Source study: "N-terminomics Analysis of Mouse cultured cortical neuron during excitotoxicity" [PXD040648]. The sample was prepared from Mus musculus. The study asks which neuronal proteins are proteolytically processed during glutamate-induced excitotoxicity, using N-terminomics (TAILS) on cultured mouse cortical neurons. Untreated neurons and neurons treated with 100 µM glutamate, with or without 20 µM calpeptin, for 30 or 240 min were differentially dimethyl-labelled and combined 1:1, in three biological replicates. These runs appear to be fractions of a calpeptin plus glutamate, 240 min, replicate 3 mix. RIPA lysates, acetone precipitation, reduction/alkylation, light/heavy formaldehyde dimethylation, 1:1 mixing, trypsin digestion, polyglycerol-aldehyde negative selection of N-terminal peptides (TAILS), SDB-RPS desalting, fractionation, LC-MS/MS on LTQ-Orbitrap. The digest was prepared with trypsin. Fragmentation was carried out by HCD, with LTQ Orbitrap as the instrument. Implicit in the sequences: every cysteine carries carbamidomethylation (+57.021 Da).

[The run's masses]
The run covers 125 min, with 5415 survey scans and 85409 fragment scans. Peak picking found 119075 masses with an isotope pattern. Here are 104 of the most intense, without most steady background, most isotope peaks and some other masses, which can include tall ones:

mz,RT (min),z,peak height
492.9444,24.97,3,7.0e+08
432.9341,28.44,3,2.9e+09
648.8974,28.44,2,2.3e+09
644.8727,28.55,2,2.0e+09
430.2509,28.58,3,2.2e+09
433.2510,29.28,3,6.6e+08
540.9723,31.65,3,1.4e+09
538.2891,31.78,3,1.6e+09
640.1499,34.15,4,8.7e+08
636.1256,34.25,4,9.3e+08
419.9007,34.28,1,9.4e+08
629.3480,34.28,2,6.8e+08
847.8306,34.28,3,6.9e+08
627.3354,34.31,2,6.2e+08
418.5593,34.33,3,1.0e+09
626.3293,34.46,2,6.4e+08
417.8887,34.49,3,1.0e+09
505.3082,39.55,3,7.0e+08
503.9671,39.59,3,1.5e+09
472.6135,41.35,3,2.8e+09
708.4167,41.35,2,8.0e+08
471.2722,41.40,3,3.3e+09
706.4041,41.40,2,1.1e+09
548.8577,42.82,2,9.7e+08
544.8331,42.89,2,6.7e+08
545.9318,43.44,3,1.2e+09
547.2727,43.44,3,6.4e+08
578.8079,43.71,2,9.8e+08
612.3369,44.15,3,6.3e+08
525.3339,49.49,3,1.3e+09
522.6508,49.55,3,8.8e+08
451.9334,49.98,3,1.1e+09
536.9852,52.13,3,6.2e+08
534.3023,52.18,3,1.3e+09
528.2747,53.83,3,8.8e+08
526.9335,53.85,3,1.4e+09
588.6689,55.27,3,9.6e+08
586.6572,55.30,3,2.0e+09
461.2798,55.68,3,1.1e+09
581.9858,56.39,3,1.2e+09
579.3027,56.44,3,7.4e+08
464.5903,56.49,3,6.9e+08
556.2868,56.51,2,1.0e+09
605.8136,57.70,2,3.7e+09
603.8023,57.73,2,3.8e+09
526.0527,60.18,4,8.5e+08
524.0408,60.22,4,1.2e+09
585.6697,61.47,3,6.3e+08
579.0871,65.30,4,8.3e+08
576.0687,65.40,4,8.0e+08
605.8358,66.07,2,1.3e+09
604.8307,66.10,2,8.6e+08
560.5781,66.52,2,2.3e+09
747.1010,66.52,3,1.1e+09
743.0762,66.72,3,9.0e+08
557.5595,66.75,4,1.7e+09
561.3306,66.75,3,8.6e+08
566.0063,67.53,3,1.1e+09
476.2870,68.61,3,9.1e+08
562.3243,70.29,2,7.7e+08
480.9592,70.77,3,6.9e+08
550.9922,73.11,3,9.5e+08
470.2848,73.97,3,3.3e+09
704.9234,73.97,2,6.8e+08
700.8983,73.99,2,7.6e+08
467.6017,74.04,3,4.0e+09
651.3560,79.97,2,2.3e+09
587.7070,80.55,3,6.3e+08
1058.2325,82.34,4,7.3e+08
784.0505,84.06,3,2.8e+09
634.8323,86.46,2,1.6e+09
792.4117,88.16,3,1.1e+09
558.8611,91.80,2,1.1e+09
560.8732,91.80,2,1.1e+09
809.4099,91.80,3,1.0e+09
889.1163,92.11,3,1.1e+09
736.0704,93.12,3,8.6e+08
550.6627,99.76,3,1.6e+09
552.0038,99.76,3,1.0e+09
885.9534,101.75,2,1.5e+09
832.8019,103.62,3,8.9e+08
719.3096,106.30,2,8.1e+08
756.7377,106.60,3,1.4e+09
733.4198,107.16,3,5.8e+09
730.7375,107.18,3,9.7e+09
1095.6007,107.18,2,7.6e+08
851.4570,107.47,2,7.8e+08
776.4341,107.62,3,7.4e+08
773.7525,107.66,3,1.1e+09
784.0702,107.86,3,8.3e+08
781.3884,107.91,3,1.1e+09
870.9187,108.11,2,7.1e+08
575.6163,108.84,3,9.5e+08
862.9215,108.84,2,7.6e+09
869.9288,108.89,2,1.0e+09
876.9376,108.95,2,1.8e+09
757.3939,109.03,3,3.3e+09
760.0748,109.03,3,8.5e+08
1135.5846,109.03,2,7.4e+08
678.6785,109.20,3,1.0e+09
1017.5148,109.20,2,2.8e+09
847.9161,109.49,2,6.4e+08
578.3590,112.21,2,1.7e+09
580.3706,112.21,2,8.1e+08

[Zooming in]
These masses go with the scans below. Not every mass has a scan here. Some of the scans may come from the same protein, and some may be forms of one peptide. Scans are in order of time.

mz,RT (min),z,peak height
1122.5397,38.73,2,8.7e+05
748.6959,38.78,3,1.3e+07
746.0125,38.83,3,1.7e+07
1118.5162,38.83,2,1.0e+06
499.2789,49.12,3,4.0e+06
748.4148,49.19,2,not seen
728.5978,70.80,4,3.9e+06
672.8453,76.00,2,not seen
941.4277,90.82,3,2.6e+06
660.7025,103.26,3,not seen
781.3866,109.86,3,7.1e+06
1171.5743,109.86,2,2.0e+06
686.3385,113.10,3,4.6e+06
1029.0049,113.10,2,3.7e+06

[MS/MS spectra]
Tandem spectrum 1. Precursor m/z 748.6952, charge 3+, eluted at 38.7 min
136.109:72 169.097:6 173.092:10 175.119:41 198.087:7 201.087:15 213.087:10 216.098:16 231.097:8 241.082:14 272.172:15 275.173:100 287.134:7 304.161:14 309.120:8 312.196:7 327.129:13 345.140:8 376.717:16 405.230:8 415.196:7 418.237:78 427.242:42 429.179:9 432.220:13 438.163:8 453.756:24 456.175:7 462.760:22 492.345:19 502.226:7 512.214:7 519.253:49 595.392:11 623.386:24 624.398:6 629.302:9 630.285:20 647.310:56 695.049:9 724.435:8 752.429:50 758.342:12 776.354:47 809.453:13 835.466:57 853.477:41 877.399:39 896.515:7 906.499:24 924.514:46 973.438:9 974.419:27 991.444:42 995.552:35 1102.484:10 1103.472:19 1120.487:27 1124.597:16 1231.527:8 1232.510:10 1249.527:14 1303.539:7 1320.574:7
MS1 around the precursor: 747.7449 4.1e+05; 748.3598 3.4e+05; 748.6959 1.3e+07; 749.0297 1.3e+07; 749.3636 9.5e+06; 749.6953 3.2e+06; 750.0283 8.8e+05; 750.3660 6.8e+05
Call: [Dimethyl:2H(4)]-MK[Dimethyl:2H(4)]PAMETAAEENTEQSQER (0.90)
Protein: Neuronal membrane glycoprotein M6-b (Gpm6b, P35803)
Peaks accounted for:
- a1, 136.109
- internal PA, 169.097
- internal TA, 173.092
- y1, 175.119
- internal NT-H2O, 198.087
- internal AE, 201.087
- internal ET-H2O, 213.087
- internal NT, 216.098
- internal ET, 231.097
- y2-NH3, 287.134
- y2, 304.161
- b5^2, 312.196
- internal ENT-H2O, 327.129
- internal ENT, 345.140
- b6^2, 376.717
- y3-NH3, 415.196
- b7-H2O^2, 418.237
- b7^2, 427.242
- internal PAME, 429.179
- y3, 432.220
- b8-H2O^2, 453.756
- b8^2, 462.760
- b4, 492.345
- y4-NH3, 502.226
- y4, 519.253
- a5, 595.392
- b5, 623.386
- y5-H2O, 629.302
- y5-NH3, 630.285
- y5, 647.310
- a6, 724.435
- b6, 752.429
- y6-H2O, 758.342
- y6, 776.354
- b7-H2O, 835.466
- b7, 853.477
- y7, 877.399
- a8, 896.515
- b8-H2O, 906.499
- b8, 924.514
- y8-H2O, 973.438
- y8-NH3, 974.419
- y8, 991.444
- b9, 995.552
- y9-H2O, 1102.484
- y9, 1120.487
- b10, 1124.597
- y10-H2O, 1231.527
- y10-NH3, 1232.510
- y10, 1249.527
- y11-NH3, 1303.539
- y11, 1320.574

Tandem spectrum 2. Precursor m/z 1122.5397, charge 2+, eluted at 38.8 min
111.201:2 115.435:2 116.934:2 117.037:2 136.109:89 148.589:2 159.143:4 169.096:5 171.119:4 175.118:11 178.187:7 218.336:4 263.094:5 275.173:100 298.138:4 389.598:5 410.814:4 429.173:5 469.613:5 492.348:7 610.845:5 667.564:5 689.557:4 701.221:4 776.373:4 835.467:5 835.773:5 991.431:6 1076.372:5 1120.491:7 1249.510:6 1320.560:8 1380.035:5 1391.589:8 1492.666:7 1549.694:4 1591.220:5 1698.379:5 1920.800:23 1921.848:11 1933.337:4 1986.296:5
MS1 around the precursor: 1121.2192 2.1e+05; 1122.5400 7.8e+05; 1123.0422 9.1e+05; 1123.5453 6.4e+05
Same neutral mass as scan 1, at another charge and at about the same time. The peaks in common include scan 1's b4, y1, y8, y9, y10 and y11.
Call: [Dimethyl:2H(4)]-MK[Dimethyl:2H(4)]PAMETAAEENTEQSQER (0.90)
Protein: Neuronal membrane glycoprotein M6-b (Gpm6b, P35803)
Peaks accounted for:
- a1, 136.109
- internal PA, 169.096
- y1, 175.118
- b4, 492.348
- b7-H2O, 835.467
- y8, 991.431
- y9, 1120.491
- y10, 1249.510
- y11, 1320.560
- y12, 1391.589
- y13, 1492.666
- y17, 1920.800

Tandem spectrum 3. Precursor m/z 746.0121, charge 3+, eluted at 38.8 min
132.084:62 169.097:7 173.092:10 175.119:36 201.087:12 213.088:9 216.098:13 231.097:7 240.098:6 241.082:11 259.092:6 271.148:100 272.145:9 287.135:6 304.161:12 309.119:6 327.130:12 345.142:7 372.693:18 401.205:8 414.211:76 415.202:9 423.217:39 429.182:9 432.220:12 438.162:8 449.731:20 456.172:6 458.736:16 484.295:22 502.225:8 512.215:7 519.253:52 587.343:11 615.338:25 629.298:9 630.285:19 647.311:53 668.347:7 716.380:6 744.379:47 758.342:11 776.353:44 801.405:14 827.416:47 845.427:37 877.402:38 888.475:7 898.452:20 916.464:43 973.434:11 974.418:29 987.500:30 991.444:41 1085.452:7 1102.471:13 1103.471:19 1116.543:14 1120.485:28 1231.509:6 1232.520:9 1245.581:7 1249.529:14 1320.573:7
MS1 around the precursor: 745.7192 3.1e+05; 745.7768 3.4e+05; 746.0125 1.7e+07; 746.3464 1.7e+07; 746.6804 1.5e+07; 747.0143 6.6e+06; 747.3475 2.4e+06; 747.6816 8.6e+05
Compared with scan 1, the neutral mass is about 8.05 Da lighter. Shared peaks include that scan's y4, y5, y6, y7, y8, y9, y10 and y11. Moved by the same mass, divided by the ion's charge: that scan's b4 to 484.295, b5 to 615.338, b6 to 744.379, b6^2 to 372.693, b7 to 845.427.
Call: [Dimethyl]-MK[Dimethyl]PAMETAAEENTEQSQER (0.90)
Protein: Neuronal membrane glycoprotein M6-b (Gpm6b, P35803)
Peaks accounted for:
- a1, 132.084
- internal PA, 169.097
- internal TA, 173.092
- y1, 175.119
- internal AE, 201.087
- internal ET-H2O, 213.088
- internal NT, 216.098
- internal ET, 231.097
- internal EE-H2O, 241.082
- internal EE, 259.092
- y2-NH3, 287.135
- y2, 304.161
- internal ENT-H2O, 327.130
- internal ENT, 345.142
- b6^2, 372.693
- y3-H2O, 414.211
- b7^2, 423.217
- internal PAME, 429.182
- y3, 432.220
- b8-H2O^2, 449.731
- b8^2, 458.736
- b4, 484.295
- y4-NH3, 502.225
- y4, 519.253
- a5, 587.343
- b5, 615.338
- y5-H2O, 629.298
- y5-NH3, 630.285
- y5, 647.311
- a6, 716.380
- b6, 744.379
- y6-H2O, 758.342
- y6, 776.353
- b7-H2O, 827.416
- b7, 845.427
- y7, 877.402
- b8-H2O, 898.452
- b8, 916.464
- y8-H2O, 973.434
- y8-NH3, 974.418
- b9, 987.500
- y8, 991.444
- y9-H2O, 1102.471
- b10, 1116.543
- y9, 1120.485
- y10-H2O, 1231.509
- y10-H2O isotope, 1232.520
- b11, 1245.581
- y10, 1249.529
- y11, 1320.573

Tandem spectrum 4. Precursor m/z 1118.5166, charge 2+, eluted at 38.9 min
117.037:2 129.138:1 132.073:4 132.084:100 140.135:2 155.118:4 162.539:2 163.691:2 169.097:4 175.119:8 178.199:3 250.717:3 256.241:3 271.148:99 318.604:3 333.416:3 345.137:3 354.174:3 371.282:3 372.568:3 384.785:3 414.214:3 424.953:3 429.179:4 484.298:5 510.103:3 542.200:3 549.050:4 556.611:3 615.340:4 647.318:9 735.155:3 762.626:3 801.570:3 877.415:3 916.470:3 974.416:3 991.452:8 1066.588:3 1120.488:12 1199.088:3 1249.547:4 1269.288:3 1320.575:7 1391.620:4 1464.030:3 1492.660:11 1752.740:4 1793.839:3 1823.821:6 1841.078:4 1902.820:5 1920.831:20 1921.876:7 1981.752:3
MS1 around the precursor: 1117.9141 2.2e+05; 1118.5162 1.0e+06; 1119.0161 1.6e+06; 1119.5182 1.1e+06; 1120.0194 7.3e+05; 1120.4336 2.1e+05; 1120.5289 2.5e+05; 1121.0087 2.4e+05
Same neutral mass as scan 3, at another charge and at about the same time. Recurring here: scan 3's b8, y1, y5, y7, y8, y9, y10 and y11.
Call: [Dimethyl]-MK[Dimethyl]PAMETAAEENTEQSQER (0.90)
Protein: Neuronal membrane glycoprotein M6-b (Gpm6b, P35803)
Peaks accounted for:
- a1, 132.084
- internal PA, 169.097
- y1, 175.119
- y3-H2O, 414.214
- b4, 484.298
- b5, 615.340
- y5, 647.318
- y7, 877.415
- b8, 916.470
- y8-NH3, 974.416
- y8, 991.452
- y9, 1120.488
- y10, 1249.547
- y11, 1320.575
- y12, 1391.620
- y13, 1492.660
- y15, 1752.740
- y17-H2O, 1902.820
- y17, 1920.831

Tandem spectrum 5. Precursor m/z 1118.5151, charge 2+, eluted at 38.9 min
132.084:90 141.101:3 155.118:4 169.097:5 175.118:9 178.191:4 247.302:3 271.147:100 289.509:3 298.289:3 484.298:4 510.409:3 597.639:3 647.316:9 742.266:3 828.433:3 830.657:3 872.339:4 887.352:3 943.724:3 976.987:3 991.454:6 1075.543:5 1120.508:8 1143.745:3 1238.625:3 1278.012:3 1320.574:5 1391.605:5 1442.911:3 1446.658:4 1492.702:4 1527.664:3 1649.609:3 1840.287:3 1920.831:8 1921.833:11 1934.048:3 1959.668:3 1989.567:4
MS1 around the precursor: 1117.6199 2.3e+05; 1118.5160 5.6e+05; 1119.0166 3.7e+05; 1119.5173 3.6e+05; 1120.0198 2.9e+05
Call: [Dimethyl]-MK[Dimethyl]PAMETAAEENTEQSQER (0.40)
Protein: Neuronal membrane glycoprotein M6-b (Gpm6b, P35803), if the peptide is right
Peaks accounted for:
- a1, 132.084
- internal PA-CO, 141.101
- internal PA, 169.097
- y1, 175.118
- b4, 484.298
- y5, 647.316
- y8, 991.454
- y9, 1120.508
- y11, 1320.574
- y12, 1391.605
- y17, 1920.831
- y17 isotope, 1921.833

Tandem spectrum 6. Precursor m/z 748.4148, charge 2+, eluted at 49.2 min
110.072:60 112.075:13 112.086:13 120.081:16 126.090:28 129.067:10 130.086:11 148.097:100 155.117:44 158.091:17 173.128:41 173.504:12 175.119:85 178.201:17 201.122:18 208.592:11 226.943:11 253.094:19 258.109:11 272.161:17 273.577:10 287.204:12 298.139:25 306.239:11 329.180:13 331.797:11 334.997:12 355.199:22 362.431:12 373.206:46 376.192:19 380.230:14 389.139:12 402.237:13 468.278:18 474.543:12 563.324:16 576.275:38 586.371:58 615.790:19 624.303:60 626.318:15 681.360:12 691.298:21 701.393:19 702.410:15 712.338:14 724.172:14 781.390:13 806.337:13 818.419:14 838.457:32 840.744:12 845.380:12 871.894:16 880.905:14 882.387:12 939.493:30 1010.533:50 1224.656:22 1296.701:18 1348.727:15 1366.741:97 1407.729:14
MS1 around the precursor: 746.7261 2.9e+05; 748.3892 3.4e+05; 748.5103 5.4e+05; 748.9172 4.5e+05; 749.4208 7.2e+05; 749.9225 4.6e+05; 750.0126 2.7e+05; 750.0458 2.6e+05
Call: [Dimethyl]-TAATIATHDLQAVR (0.90)
Protein: Leucine-rich repeat-containing protein 47 (Lrrc47, Q505F5)
Peaks accounted for:
- imm. H, 110.072
- imm. R-NH3, 112.086
- b1, 130.086
- y1-NH3, 158.091
- a2, 173.128
- y1, 175.119
- b2, 201.122
- internal HD, 253.094
- b3, 272.161
- b4-H2O, 355.199
- b4, 373.206
- b5-H2O, 468.278
- y5, 586.371
- y6, 701.393
- y7, 838.457
- y8, 939.493
- y9, 1010.533
- y11, 1224.656
- y13-H2O, 1348.727
- y13, 1366.741

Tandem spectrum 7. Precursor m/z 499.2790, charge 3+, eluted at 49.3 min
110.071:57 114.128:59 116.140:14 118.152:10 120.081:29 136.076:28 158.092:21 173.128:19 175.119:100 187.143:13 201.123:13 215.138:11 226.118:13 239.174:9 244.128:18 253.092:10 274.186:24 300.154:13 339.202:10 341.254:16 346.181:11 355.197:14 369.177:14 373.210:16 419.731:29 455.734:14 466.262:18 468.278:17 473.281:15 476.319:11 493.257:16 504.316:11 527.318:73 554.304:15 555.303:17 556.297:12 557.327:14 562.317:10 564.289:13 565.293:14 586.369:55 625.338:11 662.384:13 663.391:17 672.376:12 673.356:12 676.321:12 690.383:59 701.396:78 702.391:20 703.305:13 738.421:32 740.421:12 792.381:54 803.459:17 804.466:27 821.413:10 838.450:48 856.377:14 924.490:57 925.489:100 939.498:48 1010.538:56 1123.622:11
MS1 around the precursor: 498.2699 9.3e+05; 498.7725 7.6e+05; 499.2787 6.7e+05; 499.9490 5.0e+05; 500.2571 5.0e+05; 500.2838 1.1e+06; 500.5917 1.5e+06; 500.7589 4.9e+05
Same neutral mass as scan 6, at another charge and at about the same time. Shared peaks include scan 6's b2, b4, y1, y5, y6, y7, y8 and y9.
Call: [Dimethyl]-TAATIATHDLQAVR (0.90)
Protein: Leucine-rich repeat-containing protein 47 (Lrrc47, Q505F5)
Peaks accounted for:
- imm. H, 110.071
- y1-NH3, 158.092
- a2, 173.128
- y1, 175.119
- internal TI-CO, 187.143
- b2, 201.123
- internal TI, 215.138
- internal AAT-H2O, 226.118
- internal AAT, 244.128
- internal HD, 253.092
- y2, 274.186
- b4-H2O, 355.197
- b4, 373.210
- y7^2, 419.731
- b9^2, 455.734
- b5-H2O, 468.278
- y4, 473.281
- b6, 557.327
- y10^2, 562.317
- y5, 586.369
- y6, 701.396
- y7-NH3, 821.413
- y7, 838.450
- y8, 939.498
- y9, 1010.538
- y10, 1123.622

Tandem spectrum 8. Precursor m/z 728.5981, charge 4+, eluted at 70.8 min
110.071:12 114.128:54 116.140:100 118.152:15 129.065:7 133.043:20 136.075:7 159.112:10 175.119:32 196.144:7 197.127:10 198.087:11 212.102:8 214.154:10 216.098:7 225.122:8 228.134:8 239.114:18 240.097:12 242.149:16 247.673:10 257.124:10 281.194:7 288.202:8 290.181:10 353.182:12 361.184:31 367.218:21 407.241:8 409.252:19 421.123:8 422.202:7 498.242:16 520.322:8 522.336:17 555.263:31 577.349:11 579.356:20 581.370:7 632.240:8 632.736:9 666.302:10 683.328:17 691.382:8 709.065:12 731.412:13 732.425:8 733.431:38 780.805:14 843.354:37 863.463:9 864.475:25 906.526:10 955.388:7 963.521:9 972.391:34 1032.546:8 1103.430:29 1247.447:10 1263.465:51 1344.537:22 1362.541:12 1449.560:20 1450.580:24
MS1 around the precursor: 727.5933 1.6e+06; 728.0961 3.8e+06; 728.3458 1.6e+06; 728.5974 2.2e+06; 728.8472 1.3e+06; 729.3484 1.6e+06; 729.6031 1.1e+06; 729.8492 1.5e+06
Call: [Dimethyl:2H(4)]-IHQIGPGMVQQIQSVCMECQGHGER (0.90)
Protein: DnaJ homolog subfamily A member 1 (Dnaja1, P63037)
Peaks accounted for:
- imm. H, 110.071
- a1, 118.152
- imm. C(cam), 133.043
- y1, 175.119
- b3-H2O^2, 197.127
- internal GPG, 212.102
- y3, 361.184
- internal CME, 421.123
- y4, 498.242
- y5, 555.263
- b5, 581.370
- y10^2, 632.240
- y10^2 isotope, 632.736
- y6-NH3, 666.302
- y6, 683.328
- y13-NH3^2, 780.805
- y7, 843.354
- y8, 972.391
- y9, 1103.430
- y10, 1263.465
- y11-H2O, 1344.537
- y11, 1362.541
- y12, 1449.560

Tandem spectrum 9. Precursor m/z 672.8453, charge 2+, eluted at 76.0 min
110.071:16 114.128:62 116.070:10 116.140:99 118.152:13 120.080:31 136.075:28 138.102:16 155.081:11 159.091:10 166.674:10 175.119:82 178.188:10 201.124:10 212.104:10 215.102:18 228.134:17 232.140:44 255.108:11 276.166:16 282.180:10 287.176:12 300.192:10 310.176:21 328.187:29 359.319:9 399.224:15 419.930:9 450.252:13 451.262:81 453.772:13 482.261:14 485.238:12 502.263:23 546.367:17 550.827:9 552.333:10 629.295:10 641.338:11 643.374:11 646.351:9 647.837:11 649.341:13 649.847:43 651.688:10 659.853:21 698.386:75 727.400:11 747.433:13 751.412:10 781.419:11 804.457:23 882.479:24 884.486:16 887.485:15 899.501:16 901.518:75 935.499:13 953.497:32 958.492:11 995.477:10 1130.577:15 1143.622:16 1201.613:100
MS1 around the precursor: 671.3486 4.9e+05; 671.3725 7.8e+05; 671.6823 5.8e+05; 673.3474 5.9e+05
Call: [Acetyl]-ATIATM[Oxidation]PVPETR (0.99)
Protein: U1 small nuclear ribonucleoprotein A (Snrpa, Q62189)
Peaks accounted for:
- y1, 175.119
- b2, 215.102
- y2, 276.166
- a3, 300.192
- b3-H2O, 310.176
- b3, 328.187
- b4, 399.224
- b5-H2O, 482.261
- y4-NH3, 485.238
- y4, 502.263
- b6-H2O, 629.295
- y6, 698.386
- y7-CH4SO, 781.419
- y10, 1130.577

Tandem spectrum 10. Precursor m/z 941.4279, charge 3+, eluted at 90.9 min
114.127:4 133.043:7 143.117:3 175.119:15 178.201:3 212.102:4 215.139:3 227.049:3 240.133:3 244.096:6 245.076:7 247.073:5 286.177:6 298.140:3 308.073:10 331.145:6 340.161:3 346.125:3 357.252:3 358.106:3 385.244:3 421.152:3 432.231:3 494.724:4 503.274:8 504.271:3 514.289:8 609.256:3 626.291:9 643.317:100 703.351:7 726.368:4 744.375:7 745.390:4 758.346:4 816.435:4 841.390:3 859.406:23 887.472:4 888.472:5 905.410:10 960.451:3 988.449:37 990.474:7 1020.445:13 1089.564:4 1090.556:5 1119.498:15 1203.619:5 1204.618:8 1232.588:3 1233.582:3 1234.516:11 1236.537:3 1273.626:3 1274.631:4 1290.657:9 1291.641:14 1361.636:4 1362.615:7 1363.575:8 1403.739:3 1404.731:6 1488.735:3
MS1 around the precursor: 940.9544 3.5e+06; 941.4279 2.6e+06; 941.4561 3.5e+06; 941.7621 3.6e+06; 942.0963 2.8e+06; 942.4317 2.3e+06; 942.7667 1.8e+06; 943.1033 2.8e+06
Call: K[Methyl]E[Methyl]VEETDEMDQVELVDFDPNQER (0.90)
Protein: DnaJ homolog subfamily A member 1 (Dnaja1, P63037)
Peaks accounted for:
- y1, 175.119
- internal PN, 212.102
- internal DE, 245.076
- internal MD, 247.073
- b2, 286.177
- internal PNQ, 340.161
- internal ETD, 346.125
- a3, 357.252
- b3, 385.244
- b8^2, 494.724
- b4, 514.289
- b10-NH3^2, 609.256
- b6-H2O, 726.368
- b6, 744.375
- y6, 758.346
- b7-H2O, 841.390
- b7, 859.406
- y7, 905.410
- a8, 960.451
- b8, 988.449
- y8, 1020.445
- b9, 1119.498
- y10, 1232.588
- y10 isotope, 1233.582
- b10, 1234.516
- y11, 1361.636

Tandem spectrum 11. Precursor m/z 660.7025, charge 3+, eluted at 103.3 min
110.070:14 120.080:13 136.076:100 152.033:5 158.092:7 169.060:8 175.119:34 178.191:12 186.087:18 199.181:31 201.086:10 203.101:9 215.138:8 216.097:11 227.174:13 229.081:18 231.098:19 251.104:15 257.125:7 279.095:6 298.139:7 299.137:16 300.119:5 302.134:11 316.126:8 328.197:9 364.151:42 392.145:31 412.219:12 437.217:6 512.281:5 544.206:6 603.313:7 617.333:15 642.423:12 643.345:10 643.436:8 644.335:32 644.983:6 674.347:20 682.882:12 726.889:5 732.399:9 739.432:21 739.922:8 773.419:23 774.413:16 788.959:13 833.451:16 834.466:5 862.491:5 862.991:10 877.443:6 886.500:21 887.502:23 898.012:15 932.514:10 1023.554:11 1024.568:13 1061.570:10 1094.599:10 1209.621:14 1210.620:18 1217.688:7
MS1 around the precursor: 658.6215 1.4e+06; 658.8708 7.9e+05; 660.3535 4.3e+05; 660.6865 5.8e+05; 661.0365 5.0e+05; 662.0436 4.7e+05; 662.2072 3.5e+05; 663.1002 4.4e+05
Call: GQAFVIFK[Dimethyl]EVTSATNALR (0.90)
Protein: U1 small nuclear ribonucleoprotein A (Snrpa, Q62189)
Peaks accounted for:
- imm. F, 120.080
- a2, 158.092
- b2-NH3, 169.060
- y1, 175.119
- b2, 186.087
- b3, 257.125
- y12^2, 682.882
- y7, 732.399
- y13^2, 739.432
- y14^2, 788.959
- y8, 833.451
- y15^2, 862.491
- y15^2 isotope, 862.991
- y16^2, 898.012
- y9, 932.514
- y10, 1061.570
- y11, 1217.688

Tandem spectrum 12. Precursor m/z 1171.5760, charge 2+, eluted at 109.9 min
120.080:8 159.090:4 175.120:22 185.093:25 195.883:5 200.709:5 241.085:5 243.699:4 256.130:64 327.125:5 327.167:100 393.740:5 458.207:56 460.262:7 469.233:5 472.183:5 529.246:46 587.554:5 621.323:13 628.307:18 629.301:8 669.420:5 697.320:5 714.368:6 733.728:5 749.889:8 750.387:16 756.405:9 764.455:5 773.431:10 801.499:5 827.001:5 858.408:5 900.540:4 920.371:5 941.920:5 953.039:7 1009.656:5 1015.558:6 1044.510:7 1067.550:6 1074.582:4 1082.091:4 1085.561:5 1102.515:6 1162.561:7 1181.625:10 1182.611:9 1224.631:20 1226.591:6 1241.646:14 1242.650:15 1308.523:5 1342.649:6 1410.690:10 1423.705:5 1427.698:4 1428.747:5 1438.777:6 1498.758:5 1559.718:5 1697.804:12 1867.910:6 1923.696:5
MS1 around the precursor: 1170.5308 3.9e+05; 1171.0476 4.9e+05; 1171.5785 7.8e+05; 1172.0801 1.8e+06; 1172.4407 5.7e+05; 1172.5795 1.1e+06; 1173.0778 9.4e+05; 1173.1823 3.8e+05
Call: [Acetyl]-AAAAMAVSEAWPELELAERER (0.99)
Protein: Leucine-rich repeat-containing protein 47 (Lrrc47, Q505F5)
Peaks accounted for:
- imm. W, 159.090
- y1, 175.120
- b2, 185.093
- b3, 256.130
- b4, 327.167
- b5, 458.207
- y3, 460.262
- internal PELE, 469.233
- b6, 529.246
- y10^2, 621.323
- b7, 628.307
- y11^2, 714.368
- y12^2, 749.889
- y6-NH3, 756.405
- y6, 773.431
- y8, 1015.558
- precursor-H2O^2, 1162.561
- y10-NH3, 1224.631
- y10, 1241.646
- y10 isotope, 1242.650
- y11-NH3, 1410.690
- y12, 1498.758
- y14-NH3, 1697.804
- y16-NH3, 1867.910

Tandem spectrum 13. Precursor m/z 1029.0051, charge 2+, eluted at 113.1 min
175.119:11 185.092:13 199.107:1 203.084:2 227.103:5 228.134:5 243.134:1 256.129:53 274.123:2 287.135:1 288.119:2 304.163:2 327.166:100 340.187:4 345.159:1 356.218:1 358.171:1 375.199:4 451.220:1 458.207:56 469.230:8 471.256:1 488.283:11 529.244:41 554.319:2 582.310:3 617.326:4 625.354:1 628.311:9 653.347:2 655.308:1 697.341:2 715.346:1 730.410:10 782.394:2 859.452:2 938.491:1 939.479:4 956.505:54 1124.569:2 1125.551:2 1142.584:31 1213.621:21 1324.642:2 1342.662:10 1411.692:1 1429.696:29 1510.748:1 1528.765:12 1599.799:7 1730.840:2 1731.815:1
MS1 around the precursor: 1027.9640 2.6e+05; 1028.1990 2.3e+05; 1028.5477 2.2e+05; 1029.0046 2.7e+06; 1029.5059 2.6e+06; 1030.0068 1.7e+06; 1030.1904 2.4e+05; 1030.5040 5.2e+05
Compared with scan 12, the neutral mass is about 285.14 Da lighter. Recurring here: that scan's b2, b3, b4, b5, b6, b7 and y1. Moved by the same mass: that scan's y6 to 488.283 (y4 here), y8 to 730.410 (y6 here), y10 to 956.505 (y8 here), y12 to 1213.621 (y10 here).
Call: [Acetyl]-AAAAMAVSEAWPELELAER (0.99)
Protein: Leucine-rich repeat-containing protein 47 (Lrrc47, Q505F5)
Peaks accounted for:
- y1, 175.119
- b2, 185.092
- internal PE-CO, 199.107
- internal AM, 203.084
- internal PE, 227.103
- a3, 228.134
- internal EL, 243.134
- b3, 256.129
- internal AAM, 274.123
- y2-NH3, 287.135
- internal SEA, 288.119
- y2, 304.163
- b4, 327.166
- internal PEL, 340.187
- internal AAAM, 345.159
- internal LEL, 356.218
- y3-NH3, 358.171
- y3, 375.199
- b5, 458.207
- internal PELE, 469.230
- y4-NH3, 471.256
- y4, 488.283
- b6, 529.244
- internal PELEL, 582.310
- y5, 617.326
- b7, 628.311
- internal PELELA, 653.347
- b8-H2O, 697.341
- b8, 715.346
- y6, 730.410
- y7, 859.452
- y8-H2O, 938.491
- y8-NH3, 939.479
- y8, 956.505
- y9-H2O, 1124.569
- y9-NH3, 1125.551
- y9, 1142.584
- y10, 1213.621
- y11-H2O, 1324.642
- y11, 1342.662
- y12-H2O, 1411.692
- y12, 1429.696
- y13-H2O, 1510.748
- y13, 1528.765
- y14, 1599.799
- y15, 1730.840

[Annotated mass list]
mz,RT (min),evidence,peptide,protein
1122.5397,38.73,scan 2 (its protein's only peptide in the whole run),[Dimethyl:2H(4)]-MK[Dimethyl:2H(4)]PAMETAAEENTEQSQER,Gpm6b (rests on one peptide)
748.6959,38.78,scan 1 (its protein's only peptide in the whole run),[Dimethyl:2H(4)]-MK[Dimethyl:2H(4)]PAMETAAEENTEQSQER,Gpm6b (rests on one peptide)
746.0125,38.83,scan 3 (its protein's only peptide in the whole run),[Dimethyl]-MK[Dimethyl]PAMETAAEENTEQSQER,Gpm6b (rests on one peptide)
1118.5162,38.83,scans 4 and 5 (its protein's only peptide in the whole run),[Dimethyl]-MK[Dimethyl]PAMETAAEENTEQSQER,Gpm6b (rests on one peptide)
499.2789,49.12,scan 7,[Dimethyl]-TAATIATHDLQAVR,Lrrc47
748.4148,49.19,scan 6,[Dimethyl]-TAATIATHDLQAVR,Lrrc47
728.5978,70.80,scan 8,[Dimethyl:2H(4)]-IHQIGPGMVQQIQSVCMECQGHGER,Dnaja1
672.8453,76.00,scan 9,[Acetyl]-ATIATM[Oxidation]PVPETR,Snrpa
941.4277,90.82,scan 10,K[Methyl]E[Methyl]VEETDEMDQVELVDFDPNQER,Dnaja1
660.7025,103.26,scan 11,GQAFVIFK[Dimethyl]EVTSATNALR,Snrpa
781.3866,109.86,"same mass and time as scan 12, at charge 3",[Acetyl]-AAAAMAVSEAWPELELAERER,Lrrc47
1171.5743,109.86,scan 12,[Acetyl]-AAAAMAVSEAWPELELAERER,Lrrc47
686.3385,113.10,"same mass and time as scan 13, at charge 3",[Acetyl]-AAAAMAVSEAWPELELAER,Lrrc47
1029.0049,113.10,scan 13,[Acetyl]-AAAAMAVSEAWPELELAER,Lrrc47

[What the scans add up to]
- Scans 6, 7, 12 and 13: 3 peptides of Leucine-rich repeat-containing protein 47 (Lrrc47, Q505F5). These scans cover residues 2-22 and 370-383 of its 581 residues.
- Scans 8 and 10: 2 peptides of DnaJ homolog subfamily A member 1 (Dnaja1, P63037). These scans cover residues 162-186 and 350-372 of its 397 residues.
- Scans 9 and 11: 2 peptides of U1 small nuclear ribonucleoprotein A (Snrpa, Q62189). These scans cover residues 2-13 and 59-76 of its 287 residues.